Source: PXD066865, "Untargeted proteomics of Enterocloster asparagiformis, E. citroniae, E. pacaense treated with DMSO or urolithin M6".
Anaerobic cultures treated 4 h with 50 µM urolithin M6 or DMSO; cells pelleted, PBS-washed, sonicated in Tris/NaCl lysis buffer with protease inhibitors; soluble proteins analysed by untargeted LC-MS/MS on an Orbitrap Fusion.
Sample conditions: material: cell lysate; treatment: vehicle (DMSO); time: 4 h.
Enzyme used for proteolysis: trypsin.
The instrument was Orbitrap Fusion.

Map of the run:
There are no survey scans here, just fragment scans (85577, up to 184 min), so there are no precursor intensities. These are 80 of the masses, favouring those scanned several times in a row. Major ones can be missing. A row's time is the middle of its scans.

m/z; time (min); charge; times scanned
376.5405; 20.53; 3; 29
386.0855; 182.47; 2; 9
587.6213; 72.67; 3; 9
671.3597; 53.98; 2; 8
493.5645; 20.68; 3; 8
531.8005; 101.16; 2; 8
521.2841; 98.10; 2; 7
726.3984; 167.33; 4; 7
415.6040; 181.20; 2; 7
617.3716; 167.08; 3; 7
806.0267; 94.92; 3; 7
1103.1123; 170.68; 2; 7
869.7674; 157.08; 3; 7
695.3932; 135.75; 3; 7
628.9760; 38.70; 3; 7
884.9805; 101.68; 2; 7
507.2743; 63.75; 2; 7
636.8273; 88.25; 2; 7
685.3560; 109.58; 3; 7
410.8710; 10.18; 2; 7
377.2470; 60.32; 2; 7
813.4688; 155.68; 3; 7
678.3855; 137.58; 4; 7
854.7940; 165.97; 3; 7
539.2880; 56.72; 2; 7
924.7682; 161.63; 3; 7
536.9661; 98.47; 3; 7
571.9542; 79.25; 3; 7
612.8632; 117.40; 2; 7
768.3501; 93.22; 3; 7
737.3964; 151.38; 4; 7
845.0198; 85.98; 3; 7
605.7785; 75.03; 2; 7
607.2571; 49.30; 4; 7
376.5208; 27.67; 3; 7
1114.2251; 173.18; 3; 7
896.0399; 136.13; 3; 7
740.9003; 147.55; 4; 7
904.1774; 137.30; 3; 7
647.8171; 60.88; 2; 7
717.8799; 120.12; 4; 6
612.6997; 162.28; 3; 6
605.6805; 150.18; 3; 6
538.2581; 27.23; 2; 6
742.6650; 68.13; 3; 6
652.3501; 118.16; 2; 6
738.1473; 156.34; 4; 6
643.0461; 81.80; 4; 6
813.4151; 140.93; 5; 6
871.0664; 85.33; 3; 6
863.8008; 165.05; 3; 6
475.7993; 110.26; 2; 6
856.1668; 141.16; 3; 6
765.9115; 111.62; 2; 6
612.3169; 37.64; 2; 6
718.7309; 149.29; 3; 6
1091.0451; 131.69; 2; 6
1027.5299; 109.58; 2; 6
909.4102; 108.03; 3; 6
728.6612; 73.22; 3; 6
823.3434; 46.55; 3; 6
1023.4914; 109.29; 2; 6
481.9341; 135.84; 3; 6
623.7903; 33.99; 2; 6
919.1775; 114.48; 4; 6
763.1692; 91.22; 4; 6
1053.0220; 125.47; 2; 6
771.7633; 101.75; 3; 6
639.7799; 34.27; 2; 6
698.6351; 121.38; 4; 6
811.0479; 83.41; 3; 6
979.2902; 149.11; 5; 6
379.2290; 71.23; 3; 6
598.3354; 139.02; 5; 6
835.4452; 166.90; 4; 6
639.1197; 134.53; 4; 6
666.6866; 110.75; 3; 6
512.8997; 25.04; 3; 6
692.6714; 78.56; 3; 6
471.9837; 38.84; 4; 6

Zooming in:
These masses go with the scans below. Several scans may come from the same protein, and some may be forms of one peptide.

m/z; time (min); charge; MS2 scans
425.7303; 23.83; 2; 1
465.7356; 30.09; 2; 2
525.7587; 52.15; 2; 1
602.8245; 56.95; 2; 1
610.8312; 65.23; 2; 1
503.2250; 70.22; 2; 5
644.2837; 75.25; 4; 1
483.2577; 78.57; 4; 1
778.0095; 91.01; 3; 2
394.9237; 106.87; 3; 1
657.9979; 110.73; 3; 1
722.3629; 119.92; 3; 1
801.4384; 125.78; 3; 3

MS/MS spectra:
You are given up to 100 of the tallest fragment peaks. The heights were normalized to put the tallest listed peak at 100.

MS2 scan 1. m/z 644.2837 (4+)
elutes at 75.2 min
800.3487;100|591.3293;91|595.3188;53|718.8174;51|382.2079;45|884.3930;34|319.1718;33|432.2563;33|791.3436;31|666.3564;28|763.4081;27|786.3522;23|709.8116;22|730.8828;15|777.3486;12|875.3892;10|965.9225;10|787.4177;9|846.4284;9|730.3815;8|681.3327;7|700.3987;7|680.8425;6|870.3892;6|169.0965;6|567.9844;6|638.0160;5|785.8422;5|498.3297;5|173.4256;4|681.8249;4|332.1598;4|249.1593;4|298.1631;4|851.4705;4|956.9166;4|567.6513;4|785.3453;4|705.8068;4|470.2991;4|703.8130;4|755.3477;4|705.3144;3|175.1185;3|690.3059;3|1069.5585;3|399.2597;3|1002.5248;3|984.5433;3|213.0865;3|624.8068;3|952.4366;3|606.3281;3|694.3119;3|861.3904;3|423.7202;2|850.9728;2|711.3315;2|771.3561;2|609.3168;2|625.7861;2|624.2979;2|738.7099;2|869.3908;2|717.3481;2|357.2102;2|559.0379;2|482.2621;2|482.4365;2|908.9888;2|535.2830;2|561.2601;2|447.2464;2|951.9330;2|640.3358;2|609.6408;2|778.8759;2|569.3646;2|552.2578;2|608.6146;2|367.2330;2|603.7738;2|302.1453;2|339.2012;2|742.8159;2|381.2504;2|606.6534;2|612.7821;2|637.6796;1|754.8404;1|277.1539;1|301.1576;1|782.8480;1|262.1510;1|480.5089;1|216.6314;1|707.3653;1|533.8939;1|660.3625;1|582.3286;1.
Sequences that fit: no peptide assigned

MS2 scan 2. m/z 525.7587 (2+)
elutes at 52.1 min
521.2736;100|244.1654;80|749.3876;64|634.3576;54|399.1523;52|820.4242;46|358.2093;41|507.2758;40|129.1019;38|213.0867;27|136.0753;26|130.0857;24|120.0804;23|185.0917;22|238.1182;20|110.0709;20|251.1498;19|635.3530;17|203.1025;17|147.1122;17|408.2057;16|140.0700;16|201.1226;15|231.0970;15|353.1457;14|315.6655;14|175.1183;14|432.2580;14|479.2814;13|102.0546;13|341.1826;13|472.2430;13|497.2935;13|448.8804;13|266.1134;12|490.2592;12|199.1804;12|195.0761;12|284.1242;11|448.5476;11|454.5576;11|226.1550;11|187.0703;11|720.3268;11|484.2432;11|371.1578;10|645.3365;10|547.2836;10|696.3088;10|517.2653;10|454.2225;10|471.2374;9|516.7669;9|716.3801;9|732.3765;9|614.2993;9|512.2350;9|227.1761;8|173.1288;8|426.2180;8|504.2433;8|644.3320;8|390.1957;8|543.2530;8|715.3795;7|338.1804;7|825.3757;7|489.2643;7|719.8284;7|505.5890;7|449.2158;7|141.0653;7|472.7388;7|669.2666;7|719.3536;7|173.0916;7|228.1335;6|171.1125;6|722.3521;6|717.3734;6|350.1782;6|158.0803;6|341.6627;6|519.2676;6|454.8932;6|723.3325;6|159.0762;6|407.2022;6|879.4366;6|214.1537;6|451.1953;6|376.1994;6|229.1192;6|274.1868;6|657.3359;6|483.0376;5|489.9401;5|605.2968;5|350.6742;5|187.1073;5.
Sequences that fit:
- ETADIYNPK [0.99]
From: TrmH family RNA methyltransferase (ABID13_002541, A0ABV2FXZ1, Enterocloster citroniae)
Peak identities:
147.11: y1+
244.17: y2+
358.21: y3+
521.27: y4+
634.36: y5+
749.39: y6+
820.42: y7+
231.10: b2+
129.10: y1-H2O+
130.09: y1-NH3+
226.16: y2-H2O+
341.18: y3-NH3+
504.24: y4-NH3+
213.09: b2-H2O+
284.12: b3-H2O+
399.15: b4-H2O+
512.24: b5-H2O+
102.05: a1+
203.10: a2+
159.08: int. AD-CO
173.09: int. TA
187.07: int. AD
201.12: int. DI-CO
229.12: int. DI
136.08: Imm-Y

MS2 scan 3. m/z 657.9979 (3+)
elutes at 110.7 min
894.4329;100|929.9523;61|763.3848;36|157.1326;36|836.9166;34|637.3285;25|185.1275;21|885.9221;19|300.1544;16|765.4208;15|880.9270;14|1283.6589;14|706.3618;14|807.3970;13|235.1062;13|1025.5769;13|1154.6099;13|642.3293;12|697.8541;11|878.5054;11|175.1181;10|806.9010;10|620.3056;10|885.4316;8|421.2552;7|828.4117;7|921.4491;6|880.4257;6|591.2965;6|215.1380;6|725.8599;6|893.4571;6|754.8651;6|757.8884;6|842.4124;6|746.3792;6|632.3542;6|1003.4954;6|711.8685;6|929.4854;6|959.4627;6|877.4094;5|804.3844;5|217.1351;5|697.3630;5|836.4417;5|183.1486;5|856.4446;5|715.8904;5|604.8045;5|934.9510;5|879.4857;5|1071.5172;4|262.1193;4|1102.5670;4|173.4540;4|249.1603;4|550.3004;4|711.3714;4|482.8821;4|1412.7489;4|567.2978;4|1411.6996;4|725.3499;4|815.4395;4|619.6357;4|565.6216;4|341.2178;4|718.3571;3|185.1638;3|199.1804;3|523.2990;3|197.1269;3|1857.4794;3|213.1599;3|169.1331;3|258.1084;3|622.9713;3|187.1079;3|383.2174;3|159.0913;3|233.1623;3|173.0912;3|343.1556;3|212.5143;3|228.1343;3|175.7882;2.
Sequences that fit:
- LADFNQEEFLKSEFVR [0.99]
From: Type I CRISPR-associated protein Cas7 (WMQ36_12155, A0ABV1D7K8, Enterocloster hominis)
Peak identities:
175.12: y1+
421.26: y3+
550.30: y4+
637.33: y5+
765.42: y6+
383.22: y6++
878.51: y7+
1025.58: y8+
1154.61: y9+
1283.66: y10+
642.33: y10++
1411.70: y11+
706.36: y11++
763.38: y12++
836.92: y13++
894.43: y14++
929.95: y15++
185.13: b2+
300.15: b3+
620.31: y5-NH3+
697.36: y11-H2O++
697.85: y11-NH3++
754.87: y12-NH3++
828.41: y13-NH3++
885.43: y14-H2O++
885.92: y14-NH3++
157.13: a2+
258.11: int. QE
262.12: int. FN

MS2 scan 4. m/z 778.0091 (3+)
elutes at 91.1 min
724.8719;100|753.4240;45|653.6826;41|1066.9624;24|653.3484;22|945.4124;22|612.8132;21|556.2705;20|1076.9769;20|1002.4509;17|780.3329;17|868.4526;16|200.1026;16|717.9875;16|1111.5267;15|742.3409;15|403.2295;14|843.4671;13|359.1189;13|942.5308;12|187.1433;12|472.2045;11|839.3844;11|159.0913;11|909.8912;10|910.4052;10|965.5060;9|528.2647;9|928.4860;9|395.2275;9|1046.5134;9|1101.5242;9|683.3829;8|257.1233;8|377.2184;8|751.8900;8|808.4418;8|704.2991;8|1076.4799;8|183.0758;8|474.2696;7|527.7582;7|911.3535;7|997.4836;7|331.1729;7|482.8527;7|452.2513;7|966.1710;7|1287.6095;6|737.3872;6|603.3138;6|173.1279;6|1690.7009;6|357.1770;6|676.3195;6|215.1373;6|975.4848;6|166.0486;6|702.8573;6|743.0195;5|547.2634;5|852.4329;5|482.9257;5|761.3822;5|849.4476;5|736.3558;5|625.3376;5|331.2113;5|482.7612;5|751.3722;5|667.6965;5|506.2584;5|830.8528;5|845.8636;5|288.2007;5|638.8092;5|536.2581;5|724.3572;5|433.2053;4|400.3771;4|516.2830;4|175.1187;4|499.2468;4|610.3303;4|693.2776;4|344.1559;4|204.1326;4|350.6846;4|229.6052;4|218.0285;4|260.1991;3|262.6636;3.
Sequences that fit:
- AQGWAEEDGTWVYYNKDGDK [0.90]
From: Cell wall-binding repeat protein (CLOSTASPAR_06178, C0DA75, [Clostridium] asparagiforme)
Peak identities:
676.32: y6+
839.38: y7+
1002.45: y8+
1101.52: y9+
1287.61: y10+
909.89: y15++
945.41: y16++
1066.96: y18++
200.10: b2+
257.12: b3+
183.08: b2-NH3+
159.09: Imm-W

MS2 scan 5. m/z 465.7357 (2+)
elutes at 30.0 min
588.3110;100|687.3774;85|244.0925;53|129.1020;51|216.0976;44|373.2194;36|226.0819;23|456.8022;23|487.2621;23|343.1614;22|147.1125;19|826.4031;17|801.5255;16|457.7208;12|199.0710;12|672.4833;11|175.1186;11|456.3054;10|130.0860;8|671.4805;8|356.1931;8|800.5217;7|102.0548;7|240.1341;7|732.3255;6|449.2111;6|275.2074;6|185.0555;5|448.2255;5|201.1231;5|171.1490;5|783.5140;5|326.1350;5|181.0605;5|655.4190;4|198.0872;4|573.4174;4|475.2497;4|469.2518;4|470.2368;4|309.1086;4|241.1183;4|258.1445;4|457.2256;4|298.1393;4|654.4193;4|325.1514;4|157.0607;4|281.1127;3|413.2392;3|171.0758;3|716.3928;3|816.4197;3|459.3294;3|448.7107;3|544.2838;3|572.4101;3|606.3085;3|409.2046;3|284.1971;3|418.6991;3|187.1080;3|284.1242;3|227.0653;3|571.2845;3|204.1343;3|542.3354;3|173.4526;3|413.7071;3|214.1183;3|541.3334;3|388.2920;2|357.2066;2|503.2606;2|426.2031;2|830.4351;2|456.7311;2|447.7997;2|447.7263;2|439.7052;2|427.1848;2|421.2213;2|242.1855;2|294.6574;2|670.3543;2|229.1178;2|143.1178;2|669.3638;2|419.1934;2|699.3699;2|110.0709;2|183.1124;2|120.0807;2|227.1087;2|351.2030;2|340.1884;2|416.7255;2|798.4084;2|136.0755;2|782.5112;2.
Sequences that fit:
- NEVTNPTR [0.99]
From: DUF1667 domain-containing protein (WMQ36_23555, A0ABV1DC34, Enterocloster hominis)
Peak identities:
175.12: y1+
373.22: y3+
487.26: y4+
588.31: y5+
294.66: y5++
687.38: y6+
816.42: y7+
244.09: b2+
343.16: b3+
356.19: y3-NH3+
469.25: y4-H2O+
470.24: y4-NH3+
571.28: y5-NH3+
669.36: y6-H2O+
670.35: y6-NH3+
798.41: y7-H2O+
226.08: b2-H2O+
227.07: b2-NH3+
325.15: b3-H2O+
326.14: b3-NH3+
427.18: b4-NH3+
216.10: a2+
456.73: parent-H2O++
457.23: parent-NH3++
183.11: int. VT-H2O
201.12: int. VT
229.12: int. EV
102.05: Imm-E
Likely also present: KEVIALKK (2+, m/z 464.81): y1+ 147.11, b2+ 258.14, y2+ 275.21, y3+ 388.29, y4+ 459.33, b5+ 541.33, y5+ 572.41, b6+ 654.42, y6+ 671.48, b7+ 782.51, y7+ 800.52

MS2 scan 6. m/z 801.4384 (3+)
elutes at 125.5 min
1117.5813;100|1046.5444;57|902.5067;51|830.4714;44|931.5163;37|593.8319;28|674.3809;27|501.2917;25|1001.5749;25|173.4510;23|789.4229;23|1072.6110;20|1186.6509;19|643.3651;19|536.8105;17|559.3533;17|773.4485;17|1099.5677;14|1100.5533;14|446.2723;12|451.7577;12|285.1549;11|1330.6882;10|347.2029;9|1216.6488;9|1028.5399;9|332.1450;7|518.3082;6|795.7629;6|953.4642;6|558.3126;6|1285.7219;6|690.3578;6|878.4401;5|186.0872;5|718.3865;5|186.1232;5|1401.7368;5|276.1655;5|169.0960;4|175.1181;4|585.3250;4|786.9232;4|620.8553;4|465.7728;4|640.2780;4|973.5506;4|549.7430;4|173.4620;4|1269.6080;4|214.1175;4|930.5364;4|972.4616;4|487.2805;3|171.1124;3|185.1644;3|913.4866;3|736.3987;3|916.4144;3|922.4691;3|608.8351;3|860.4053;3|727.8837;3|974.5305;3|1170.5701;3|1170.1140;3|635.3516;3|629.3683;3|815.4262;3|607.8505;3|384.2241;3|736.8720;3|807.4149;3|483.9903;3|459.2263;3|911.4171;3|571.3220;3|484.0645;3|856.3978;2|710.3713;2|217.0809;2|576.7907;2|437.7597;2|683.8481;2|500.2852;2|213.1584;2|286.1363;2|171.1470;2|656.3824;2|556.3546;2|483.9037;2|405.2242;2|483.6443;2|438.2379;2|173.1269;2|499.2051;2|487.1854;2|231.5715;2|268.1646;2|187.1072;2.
Sequences that fit:
- APVHIGDVIVANVADTGVDIVATR [0.99]
From: DUF1667 domain-containing protein (WMQ36_23555, A0ABV1DC34, Enterocloster hominis)
Peak identities:
175.12: y1+
276.17: y2+
347.20: y3+
446.27: y4+
559.35: y5+
674.38: y6+
773.45: y7+
830.47: y8+
931.52: y9+
1046.54: y10+
1117.58: y11+
1216.65: y12+
608.84: y12++
1330.69: y13+
1401.74: y14+
169.10: b2+
268.16: b3+
405.22: b4+
518.31: b5+
690.36: b7+
789.42: b8+
902.51: b9+
451.76: b9++
1001.57: b10+
501.29: b10++
1072.61: b11+
536.81: b11++
1186.65: b12+
593.83: b12++
1285.72: b13+
643.37: b13++
736.40: b15++
786.92: b16++
815.43: b17++
922.47: b19++
1099.57: y11-H2O+
1100.55: y11-NH3+
727.88: b15-NH3++
795.76: parent-NH3+++
171.11: int. IG
185.16: int. VI-CO
186.09: int. AN
186.12: int. NV-CO
213.16: int. VI
214.12: int. NV
217.08: int. DT
285.15: int. VAN
286.14: int. IGD
384.22: int. VANV

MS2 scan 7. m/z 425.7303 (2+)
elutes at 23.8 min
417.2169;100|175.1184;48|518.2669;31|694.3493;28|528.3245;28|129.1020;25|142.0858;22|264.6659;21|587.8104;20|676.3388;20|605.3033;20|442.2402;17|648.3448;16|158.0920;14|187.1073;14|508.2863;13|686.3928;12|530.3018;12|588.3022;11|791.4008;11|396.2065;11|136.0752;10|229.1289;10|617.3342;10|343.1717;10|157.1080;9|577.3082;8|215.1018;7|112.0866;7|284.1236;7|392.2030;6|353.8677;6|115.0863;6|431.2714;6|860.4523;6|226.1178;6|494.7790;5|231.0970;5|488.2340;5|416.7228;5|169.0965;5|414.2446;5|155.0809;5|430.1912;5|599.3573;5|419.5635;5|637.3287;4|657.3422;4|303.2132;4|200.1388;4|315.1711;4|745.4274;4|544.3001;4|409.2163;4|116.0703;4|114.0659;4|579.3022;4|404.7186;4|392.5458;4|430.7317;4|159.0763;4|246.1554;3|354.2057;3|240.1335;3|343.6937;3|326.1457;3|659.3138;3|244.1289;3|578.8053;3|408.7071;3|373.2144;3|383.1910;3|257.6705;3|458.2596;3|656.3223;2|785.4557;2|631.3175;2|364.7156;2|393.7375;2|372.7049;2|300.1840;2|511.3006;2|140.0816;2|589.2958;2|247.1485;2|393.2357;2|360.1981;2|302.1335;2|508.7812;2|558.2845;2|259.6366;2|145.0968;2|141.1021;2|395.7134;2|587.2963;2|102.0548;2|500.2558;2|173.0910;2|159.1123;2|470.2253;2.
Sequences that fit:
- RGEVYAR [0.99]
From: DUF1667 domain-containing protein (WMQ36_23555, A0ABV1DC34, Enterocloster hominis)
Peak identities:
175.12: y1+
246.16: y2+
409.22: y3+
508.29: y4+
637.33: y5+
694.35: y6+
343.17: b3+
442.24: b4+
605.30: b5+
676.34: b6+
157.11: y1-H2O+
158.09: y1-NH3+
229.13: y2-NH3+
326.15: b3-NH3+
587.30: b5-H2O+
659.31: b6-NH3+
414.24: a4+
577.31: a5+
648.34: a6+
416.72: parent-H2O++
417.22: parent-NH3++
102.05: Imm-E
112.09: Imm-R-NH3
136.08: Imm-Y

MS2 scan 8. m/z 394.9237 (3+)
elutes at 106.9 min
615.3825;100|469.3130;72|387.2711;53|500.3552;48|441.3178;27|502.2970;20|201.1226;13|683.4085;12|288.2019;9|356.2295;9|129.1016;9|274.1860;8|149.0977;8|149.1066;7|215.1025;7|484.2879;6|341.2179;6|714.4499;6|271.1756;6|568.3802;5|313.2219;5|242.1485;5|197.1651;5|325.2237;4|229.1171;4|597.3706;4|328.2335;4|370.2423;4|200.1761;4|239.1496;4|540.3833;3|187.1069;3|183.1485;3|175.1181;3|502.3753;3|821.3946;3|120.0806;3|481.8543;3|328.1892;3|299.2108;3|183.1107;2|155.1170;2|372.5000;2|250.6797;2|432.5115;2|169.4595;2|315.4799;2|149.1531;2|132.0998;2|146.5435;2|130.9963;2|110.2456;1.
Sequences that fit:
- KVAGIVDLVRL [0.99]
From: Type I CRISPR-associated protein Cas7 (WMQ36_12155, A0ABV1D7K8, Enterocloster hominis)
Peak identities:
132.10: y1+
288.20: y2+
387.27: y3+
500.36: y4+
250.68: y4++
615.38: y5+
714.45: y6+
299.21: b3+
356.23: b4+
469.31: b5+
568.38: b6+
683.41: b7+
271.18: y2-NH3+
370.24: y3-NH3+
597.37: y5-H2O+
200.18: a2+
328.23: a4+
441.32: a5+
540.38: a6+
187.11: int. VD-CO
201.12: int. DL-CO
215.10: int. VD
229.12: int. DL
242.15: int. AGI
328.19: int. IVD
341.22: int. VAGI
484.29: int. DLVR

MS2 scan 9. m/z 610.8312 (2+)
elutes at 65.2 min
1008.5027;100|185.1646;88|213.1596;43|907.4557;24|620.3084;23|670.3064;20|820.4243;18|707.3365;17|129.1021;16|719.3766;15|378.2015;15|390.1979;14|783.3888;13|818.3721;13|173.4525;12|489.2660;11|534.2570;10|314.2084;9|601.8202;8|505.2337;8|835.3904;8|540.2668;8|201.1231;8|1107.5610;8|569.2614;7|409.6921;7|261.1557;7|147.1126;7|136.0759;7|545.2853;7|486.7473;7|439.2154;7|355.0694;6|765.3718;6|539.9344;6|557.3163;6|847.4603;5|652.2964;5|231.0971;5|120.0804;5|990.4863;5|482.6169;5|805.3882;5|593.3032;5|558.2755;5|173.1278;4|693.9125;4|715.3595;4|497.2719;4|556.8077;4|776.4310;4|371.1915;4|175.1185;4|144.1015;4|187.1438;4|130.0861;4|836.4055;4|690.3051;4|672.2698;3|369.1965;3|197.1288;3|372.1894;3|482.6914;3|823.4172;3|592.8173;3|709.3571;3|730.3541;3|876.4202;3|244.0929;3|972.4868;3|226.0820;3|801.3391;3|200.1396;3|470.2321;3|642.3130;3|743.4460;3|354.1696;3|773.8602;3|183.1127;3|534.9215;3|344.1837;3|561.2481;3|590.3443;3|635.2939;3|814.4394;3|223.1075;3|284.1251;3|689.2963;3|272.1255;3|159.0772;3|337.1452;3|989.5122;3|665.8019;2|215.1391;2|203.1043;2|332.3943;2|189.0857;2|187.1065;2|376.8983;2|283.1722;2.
Sequences that fit:
- IVTSTVMVEGGK [0.99]
From: DUF1667 domain-containing protein (WMQ36_23555, A0ABV1DC34, Enterocloster hominis)
Peak identities:
147.11: y1+
261.16: y3+
390.20: y4+
489.27: y5+
620.31: y6+
719.38: y7+
820.42: y8+
907.46: y9+
1008.50: y10+
1107.56: y11+
213.16: b2+
314.21: b3+
129.10: y1-H2O+
130.09: y1-NH3+
187.11: y2-NH3+
372.19: y4-H2O+
990.49: y10-H2O+
545.29: y11-H2O++
185.16: a2+
601.82: parent-H2O++
173.13: int. VT-CO
183.11: int. VT-H2O
189.09: int. TS
201.12: int. VT
226.08: int. EGG-H2O
244.09: int. EGG

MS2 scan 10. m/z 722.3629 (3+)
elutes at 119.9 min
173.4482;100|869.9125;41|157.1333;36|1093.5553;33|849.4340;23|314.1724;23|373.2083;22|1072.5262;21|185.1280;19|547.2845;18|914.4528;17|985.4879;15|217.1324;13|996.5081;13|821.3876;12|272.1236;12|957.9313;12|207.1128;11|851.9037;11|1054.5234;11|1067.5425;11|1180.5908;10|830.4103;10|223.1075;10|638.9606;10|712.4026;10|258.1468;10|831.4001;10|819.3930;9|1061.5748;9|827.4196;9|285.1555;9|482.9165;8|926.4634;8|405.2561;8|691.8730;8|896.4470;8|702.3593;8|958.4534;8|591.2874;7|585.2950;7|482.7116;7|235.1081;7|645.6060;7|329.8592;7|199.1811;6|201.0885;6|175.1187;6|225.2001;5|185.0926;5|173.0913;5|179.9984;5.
Sequences that fit:
- VRDLLDDSASPFFESLPEK [0.99]
From: Type I CRISPR-associated protein Cas7 (WMQ36_12155, A0ABV1D7K8, Enterocloster hominis)
Peak identities:
373.21: y3+
702.36: y6+
849.43: y7+
996.51: y8+
1093.56: y9+
547.28: y9++
1180.59: y10+
712.40: b6+
827.42: b7+
914.45: b8+
985.49: b9+
1072.53: b10+
585.30: b11++
258.15: y2-H2O+
896.45: b8-H2O+
1054.52: b10-H2O+
831.40: b15-H2O++

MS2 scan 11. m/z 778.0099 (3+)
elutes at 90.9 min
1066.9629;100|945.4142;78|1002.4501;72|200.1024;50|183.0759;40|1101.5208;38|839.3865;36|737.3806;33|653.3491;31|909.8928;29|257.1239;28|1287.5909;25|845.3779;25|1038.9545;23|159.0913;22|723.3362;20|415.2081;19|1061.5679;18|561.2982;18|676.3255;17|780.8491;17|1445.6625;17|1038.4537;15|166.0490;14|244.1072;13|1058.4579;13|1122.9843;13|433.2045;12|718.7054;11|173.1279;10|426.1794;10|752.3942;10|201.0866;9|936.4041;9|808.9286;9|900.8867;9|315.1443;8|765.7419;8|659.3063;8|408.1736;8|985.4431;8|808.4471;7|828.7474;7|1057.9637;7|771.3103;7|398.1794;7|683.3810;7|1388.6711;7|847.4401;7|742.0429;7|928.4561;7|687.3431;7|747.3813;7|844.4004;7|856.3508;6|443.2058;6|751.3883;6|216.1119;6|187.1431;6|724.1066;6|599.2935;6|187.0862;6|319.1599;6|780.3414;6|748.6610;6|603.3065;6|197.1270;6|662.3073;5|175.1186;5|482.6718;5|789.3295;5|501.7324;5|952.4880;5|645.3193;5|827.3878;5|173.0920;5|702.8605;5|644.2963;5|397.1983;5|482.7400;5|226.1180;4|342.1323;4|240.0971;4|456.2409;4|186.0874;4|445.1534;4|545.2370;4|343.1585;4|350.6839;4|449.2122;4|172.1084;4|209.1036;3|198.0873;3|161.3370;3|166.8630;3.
Same precursor as scan 4 and at about the same time. The peaks in common include that scan's y6+, y7+, y8+, y9+, y10+, y15++, y16++ and y18++.
Sequences that fit:
- AQGWAEEDGTWVYYNKDGDK [0.99]
From: Cell wall-binding repeat protein (CLOSTASPAR_06178, C0DA75, [Clostridium] asparagiforme)
Peak identities:
319.16: y3+
676.33: y6+
839.39: y7+
1002.45: y8+
501.73: y8++
1101.52: y9+
1287.59: y10+
644.30: y10++
1445.66: y12+
723.34: y12++
780.85: y13++
845.38: y14++
909.89: y15++
945.41: y16++
1038.45: y17++
1066.96: y18++
200.10: b2+
257.12: b3+
443.21: b4+
659.31: y6-NH3+
900.89: y15-H2O++
936.40: y16-H2O++
1057.96: y18-H2O++
1058.46: y18-NH3++
183.08: b2-NH3+
240.10: b3-NH3+
426.18: b4-NH3+
172.11: a2+
415.21: a4+
173.09: int. AE-CO
186.09: int. QG
201.09: int. AE
216.11: int. GW-CO
244.11: int. GW
315.14: int. GWA
445.15: int. AEED
159.09: Imm-W
1038.95: y17++ 13C

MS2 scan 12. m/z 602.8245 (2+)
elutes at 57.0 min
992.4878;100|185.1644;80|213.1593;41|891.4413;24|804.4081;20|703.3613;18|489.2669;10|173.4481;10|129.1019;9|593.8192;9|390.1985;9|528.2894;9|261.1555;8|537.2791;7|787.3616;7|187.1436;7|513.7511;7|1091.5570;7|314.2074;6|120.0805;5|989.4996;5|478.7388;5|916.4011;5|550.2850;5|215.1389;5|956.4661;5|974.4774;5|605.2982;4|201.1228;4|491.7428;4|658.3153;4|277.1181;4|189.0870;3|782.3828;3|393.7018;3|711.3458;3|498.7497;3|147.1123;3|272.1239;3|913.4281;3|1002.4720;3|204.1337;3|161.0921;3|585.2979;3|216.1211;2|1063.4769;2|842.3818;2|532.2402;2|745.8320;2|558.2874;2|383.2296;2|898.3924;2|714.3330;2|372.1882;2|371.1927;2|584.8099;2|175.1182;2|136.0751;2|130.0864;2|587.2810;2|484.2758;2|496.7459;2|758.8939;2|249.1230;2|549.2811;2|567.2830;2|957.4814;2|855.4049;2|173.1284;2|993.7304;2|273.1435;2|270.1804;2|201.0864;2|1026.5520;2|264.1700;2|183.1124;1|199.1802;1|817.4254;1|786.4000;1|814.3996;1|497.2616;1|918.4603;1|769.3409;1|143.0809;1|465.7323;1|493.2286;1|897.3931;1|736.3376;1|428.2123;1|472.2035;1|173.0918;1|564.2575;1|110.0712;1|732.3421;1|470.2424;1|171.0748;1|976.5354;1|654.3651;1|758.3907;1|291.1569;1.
Sequences that fit:
- IVTSTVDVEGGK [0.99]
From: a variant or close relative of DUF1667 domain-containing protein (WMQ36_23555, A0ABV1DC34, Enterocloster hominis)
Peak identities:
147.11: y1+
204.13: y2+
261.16: y3+
390.20: y4+
489.27: y5+
703.36: y7+
804.41: y8+
891.44: y9+
992.49: y10+
496.75: y10++
1091.56: y11+
213.16: b2+
314.21: b3+
129.10: y1-H2O+
130.09: y1-NH3+
372.19: y4-H2O+
786.40: y8-H2O+
393.70: y8-H2O++
974.48: y10-H2O+
537.28: y11-H2O++
383.23: b4-H2O+
484.28: b5-H2O+
185.16: a2+
593.82: parent-H2O++
161.09: int. TS-CO
171.07: int. TS-H2O
173.13: int. VT-CO
183.11: int. VT-H2O
189.09: int. TS
201.12: int. VT

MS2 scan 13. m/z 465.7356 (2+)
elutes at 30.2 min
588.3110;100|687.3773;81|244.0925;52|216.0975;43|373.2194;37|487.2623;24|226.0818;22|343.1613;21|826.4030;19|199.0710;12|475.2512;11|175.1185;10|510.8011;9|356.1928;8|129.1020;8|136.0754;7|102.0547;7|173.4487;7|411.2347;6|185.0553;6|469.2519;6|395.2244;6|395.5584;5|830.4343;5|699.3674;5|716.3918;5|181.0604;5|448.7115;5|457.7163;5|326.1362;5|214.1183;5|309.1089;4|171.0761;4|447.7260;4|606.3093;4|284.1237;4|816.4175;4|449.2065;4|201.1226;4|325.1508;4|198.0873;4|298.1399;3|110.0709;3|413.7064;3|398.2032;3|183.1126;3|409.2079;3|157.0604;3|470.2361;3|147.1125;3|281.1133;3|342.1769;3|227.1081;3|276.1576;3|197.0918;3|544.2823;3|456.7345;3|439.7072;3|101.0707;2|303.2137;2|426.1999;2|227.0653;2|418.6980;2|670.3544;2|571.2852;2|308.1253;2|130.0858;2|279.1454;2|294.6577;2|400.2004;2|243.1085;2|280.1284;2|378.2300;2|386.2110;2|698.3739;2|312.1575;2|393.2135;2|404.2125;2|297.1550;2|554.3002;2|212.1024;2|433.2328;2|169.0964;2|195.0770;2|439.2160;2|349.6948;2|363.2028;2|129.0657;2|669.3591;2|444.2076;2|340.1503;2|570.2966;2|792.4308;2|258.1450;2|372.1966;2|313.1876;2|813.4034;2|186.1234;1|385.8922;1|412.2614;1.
The same precursor as scan 5 and at about the same time. The peaks in common include that scan's b3+, y1+, y3+, y4+, y5+, y5++, y6+ and y7+.
Sequences that fit:
- NEVTNPTR [0.99]
From: DUF1667 domain-containing protein (WMQ36_23555, A0ABV1DC34, Enterocloster hominis)
Peak identities:
175.12: y1+
373.22: y3+
487.26: y4+
588.31: y5+
294.66: y5++
687.38: y6+
816.42: y7+
244.09: b2+
343.16: b3+
444.21: b4+
356.19: y3-NH3+
469.25: y4-H2O+
470.24: y4-NH3+
570.30: y5-H2O+
571.29: y5-NH3+
670.35: y6-NH3+
400.20: y7-NH3++
226.08: b2-H2O+
227.07: b2-NH3+
325.15: b3-H2O+
326.14: b3-NH3+
426.20: b4-H2O+
216.10: a2+
456.73: parent-H2O++
183.11: int. VT-H2O
201.12: int. VT
212.10: int. NP
102.05: Imm-E

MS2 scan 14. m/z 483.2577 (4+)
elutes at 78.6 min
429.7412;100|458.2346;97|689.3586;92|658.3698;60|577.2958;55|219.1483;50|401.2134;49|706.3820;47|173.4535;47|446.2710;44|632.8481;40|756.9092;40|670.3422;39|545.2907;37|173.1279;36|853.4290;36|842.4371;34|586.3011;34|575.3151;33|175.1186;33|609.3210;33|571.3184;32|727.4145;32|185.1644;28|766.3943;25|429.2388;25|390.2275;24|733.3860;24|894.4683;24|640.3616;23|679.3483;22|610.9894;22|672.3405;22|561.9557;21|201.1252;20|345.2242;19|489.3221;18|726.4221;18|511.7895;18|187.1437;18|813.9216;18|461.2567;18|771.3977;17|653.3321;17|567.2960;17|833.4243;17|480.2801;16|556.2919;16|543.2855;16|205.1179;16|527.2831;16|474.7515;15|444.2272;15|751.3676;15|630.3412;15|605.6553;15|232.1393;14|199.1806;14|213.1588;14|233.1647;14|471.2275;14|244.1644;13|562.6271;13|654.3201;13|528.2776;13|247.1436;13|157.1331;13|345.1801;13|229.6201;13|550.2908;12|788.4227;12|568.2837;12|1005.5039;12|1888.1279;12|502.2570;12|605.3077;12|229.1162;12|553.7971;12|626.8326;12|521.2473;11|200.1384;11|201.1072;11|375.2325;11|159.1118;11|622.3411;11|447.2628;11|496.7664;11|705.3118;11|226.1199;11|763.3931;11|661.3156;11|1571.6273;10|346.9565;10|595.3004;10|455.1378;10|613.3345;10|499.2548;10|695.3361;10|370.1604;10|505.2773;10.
Sequences that fit:
- VFGNTFLEKDGNKGYIK [0.99]
From: Type I CRISPR-associated protein Cas7 (WMQ36_12155, A0ABV1D7K8, Enterocloster hominis)
Peak identities:
480.28: y4+
390.23: y7++
894.47: y8+
511.79: y9++
632.85: y11++
706.38: y12++
756.91: y13++
813.92: y14++
842.44: y15++
561.96: y15+++
610.99: y16+++
247.14: b2+
595.30: b16+++
833.42: y15-H2O++
567.30: b10-H2O++
219.15: a2+

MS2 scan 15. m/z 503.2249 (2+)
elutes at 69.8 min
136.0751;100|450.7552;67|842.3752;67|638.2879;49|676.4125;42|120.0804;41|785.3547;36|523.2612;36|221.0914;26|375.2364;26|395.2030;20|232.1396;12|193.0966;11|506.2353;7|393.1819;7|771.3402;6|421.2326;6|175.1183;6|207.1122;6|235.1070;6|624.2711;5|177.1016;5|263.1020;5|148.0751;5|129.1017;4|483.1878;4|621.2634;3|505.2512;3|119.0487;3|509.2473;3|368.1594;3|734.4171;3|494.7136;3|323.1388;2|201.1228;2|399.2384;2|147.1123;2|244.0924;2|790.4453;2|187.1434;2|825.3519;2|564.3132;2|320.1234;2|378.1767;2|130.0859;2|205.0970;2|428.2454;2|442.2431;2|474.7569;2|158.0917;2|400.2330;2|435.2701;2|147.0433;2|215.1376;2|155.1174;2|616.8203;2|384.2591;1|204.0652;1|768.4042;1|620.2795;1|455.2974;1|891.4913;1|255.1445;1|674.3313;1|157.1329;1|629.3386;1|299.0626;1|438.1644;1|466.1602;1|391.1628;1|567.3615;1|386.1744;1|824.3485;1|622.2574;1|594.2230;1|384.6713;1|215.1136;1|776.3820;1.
Sequences that fit:
- YGFDQYGR [0.99]
From: Cell wall-binding repeat protein (CLOSTASPAR_06178, C0DA75, [Clostridium] asparagiforme)
Peak identities:
175.12: y1+
232.14: y2+
395.20: y3+
523.26: y4+
638.29: y5+
785.35: y6+
393.18: y6++
842.38: y7+
221.09: b2+
368.16: b3+
483.19: b4+
158.09: y1-NH3+
215.11: y2-NH3+
378.18: y3-NH3+
505.25: y4-H2O+
506.24: y4-NH3+
620.28: y5-H2O+
621.26: y5-NH3+
384.67: y6-NH3++
825.35: y7-NH3+
594.22: b5-NH3+
193.10: a2+
494.71: parent-NH3++
177.10: int. GF-CO
205.10: int. GF
235.11: int. FD-CO
244.09: int. DQ
263.10: int. FD
320.12: int. GFD
391.16: int. FDQ
120.08: Imm-F
136.08: Imm-Y

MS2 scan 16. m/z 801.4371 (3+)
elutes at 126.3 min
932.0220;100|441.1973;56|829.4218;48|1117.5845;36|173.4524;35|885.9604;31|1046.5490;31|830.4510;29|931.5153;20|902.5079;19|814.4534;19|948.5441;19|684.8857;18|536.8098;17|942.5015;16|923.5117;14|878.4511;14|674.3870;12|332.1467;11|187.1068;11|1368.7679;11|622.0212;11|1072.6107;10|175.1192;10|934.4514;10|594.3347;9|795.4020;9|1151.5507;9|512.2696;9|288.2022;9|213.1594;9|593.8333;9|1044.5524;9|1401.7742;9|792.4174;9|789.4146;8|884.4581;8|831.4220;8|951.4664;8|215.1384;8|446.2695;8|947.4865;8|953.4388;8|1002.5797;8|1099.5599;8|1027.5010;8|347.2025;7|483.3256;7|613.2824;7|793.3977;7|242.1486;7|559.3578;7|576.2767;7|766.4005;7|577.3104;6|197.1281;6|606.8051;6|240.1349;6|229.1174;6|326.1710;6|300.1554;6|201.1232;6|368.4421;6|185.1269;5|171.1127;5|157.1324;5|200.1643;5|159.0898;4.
The same precursor as scan 6. Shared peaks include scan 6's y1+, y3+, y4+, y5+, y6+, y9+, y10+ and y11+.
Sequences that fit:
- APVHIGDVIVANVADTGVDIVATR [0.99]
From: DUF1667 domain-containing protein (WMQ36_23555, A0ABV1DC34, Enterocloster hominis)
Peak identities:
175.12: y1+
347.20: y3+
446.27: y4+
559.36: y5+
674.39: y6+
931.52: y9+
1046.55: y10+
1117.58: y11+
789.41: b8+
902.51: b9+
1072.61: b11+
536.81: b11++
593.83: b12++
1099.56: y11-H2O+
594.33: b12++ 13C

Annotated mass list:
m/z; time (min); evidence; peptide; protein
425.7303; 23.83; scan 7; RGEVYAR; DUF1667 domain-containing protein (A0ABV1DC34)
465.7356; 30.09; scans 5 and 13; NEVTNPTR; DUF1667 domain-containing protein (A0ABV1DC34)
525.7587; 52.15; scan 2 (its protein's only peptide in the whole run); ETADIYNPK; TrmH family RNA methyltransferase (A0ABV2FXZ1) (rests on one peptide)
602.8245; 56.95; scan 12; IVTSTVDVEGGK; a variant or close relative of DUF1667 domain-containing protein (A0ABV1DC34)
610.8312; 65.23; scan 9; IVTSTVMVEGGK; DUF1667 domain-containing protein (A0ABV1DC34)
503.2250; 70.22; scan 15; YGFDQYGR; Cell wall-binding repeat protein (C0DA75)
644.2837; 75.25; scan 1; unlabelled; -
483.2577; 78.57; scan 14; VFGNTFLEKDGNKGYIK; Type I CRISPR-associated protein Cas7 (A0ABV1D7K8)
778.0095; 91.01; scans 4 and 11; AQGWAEEDGTWVYYNKDGDK; Cell wall-binding repeat protein (C0DA75)
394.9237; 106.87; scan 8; KVAGIVDLVRL; Type I CRISPR-associated protein Cas7 (A0ABV1D7K8)
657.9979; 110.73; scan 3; LADFNQEEFLKSEFVR; Type I CRISPR-associated protein Cas7 (A0ABV1D7K8)
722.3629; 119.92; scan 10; VRDLLDDSASPFFESLPEK; Type I CRISPR-associated protein Cas7 (A0ABV1D7K8)
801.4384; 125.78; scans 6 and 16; APVHIGDVIVANVADTGVDIVATR; DUF1667 domain-containing protein (A0ABV1DC34)

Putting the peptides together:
- Scans 3, 8, 10 and 14: 4 peptides of Type I CRISPR-associated protein Cas7 (WMQ36_12155, A0ABV1D7K8, Enterocloster hominis). These scans cover residues 50-68, 99-114, 121-137 and 286-296 of its 296 residues.
- Scans 4, 11 and 15: 2 peptides of Cell wall-binding repeat protein (CLOSTASPAR_06178, C0DA75, [Clostridium] asparagiforme). These scans cover residues 16-35 and 233-240 of its 282 residues.
- Scans 5, 6, 7, 9, 12, 13 and 16: 5 peptides of DUF1667 domain-containing protein (WMQ36_23555, A0ABV1DC34, Enterocloster hominis) or of its close relatives.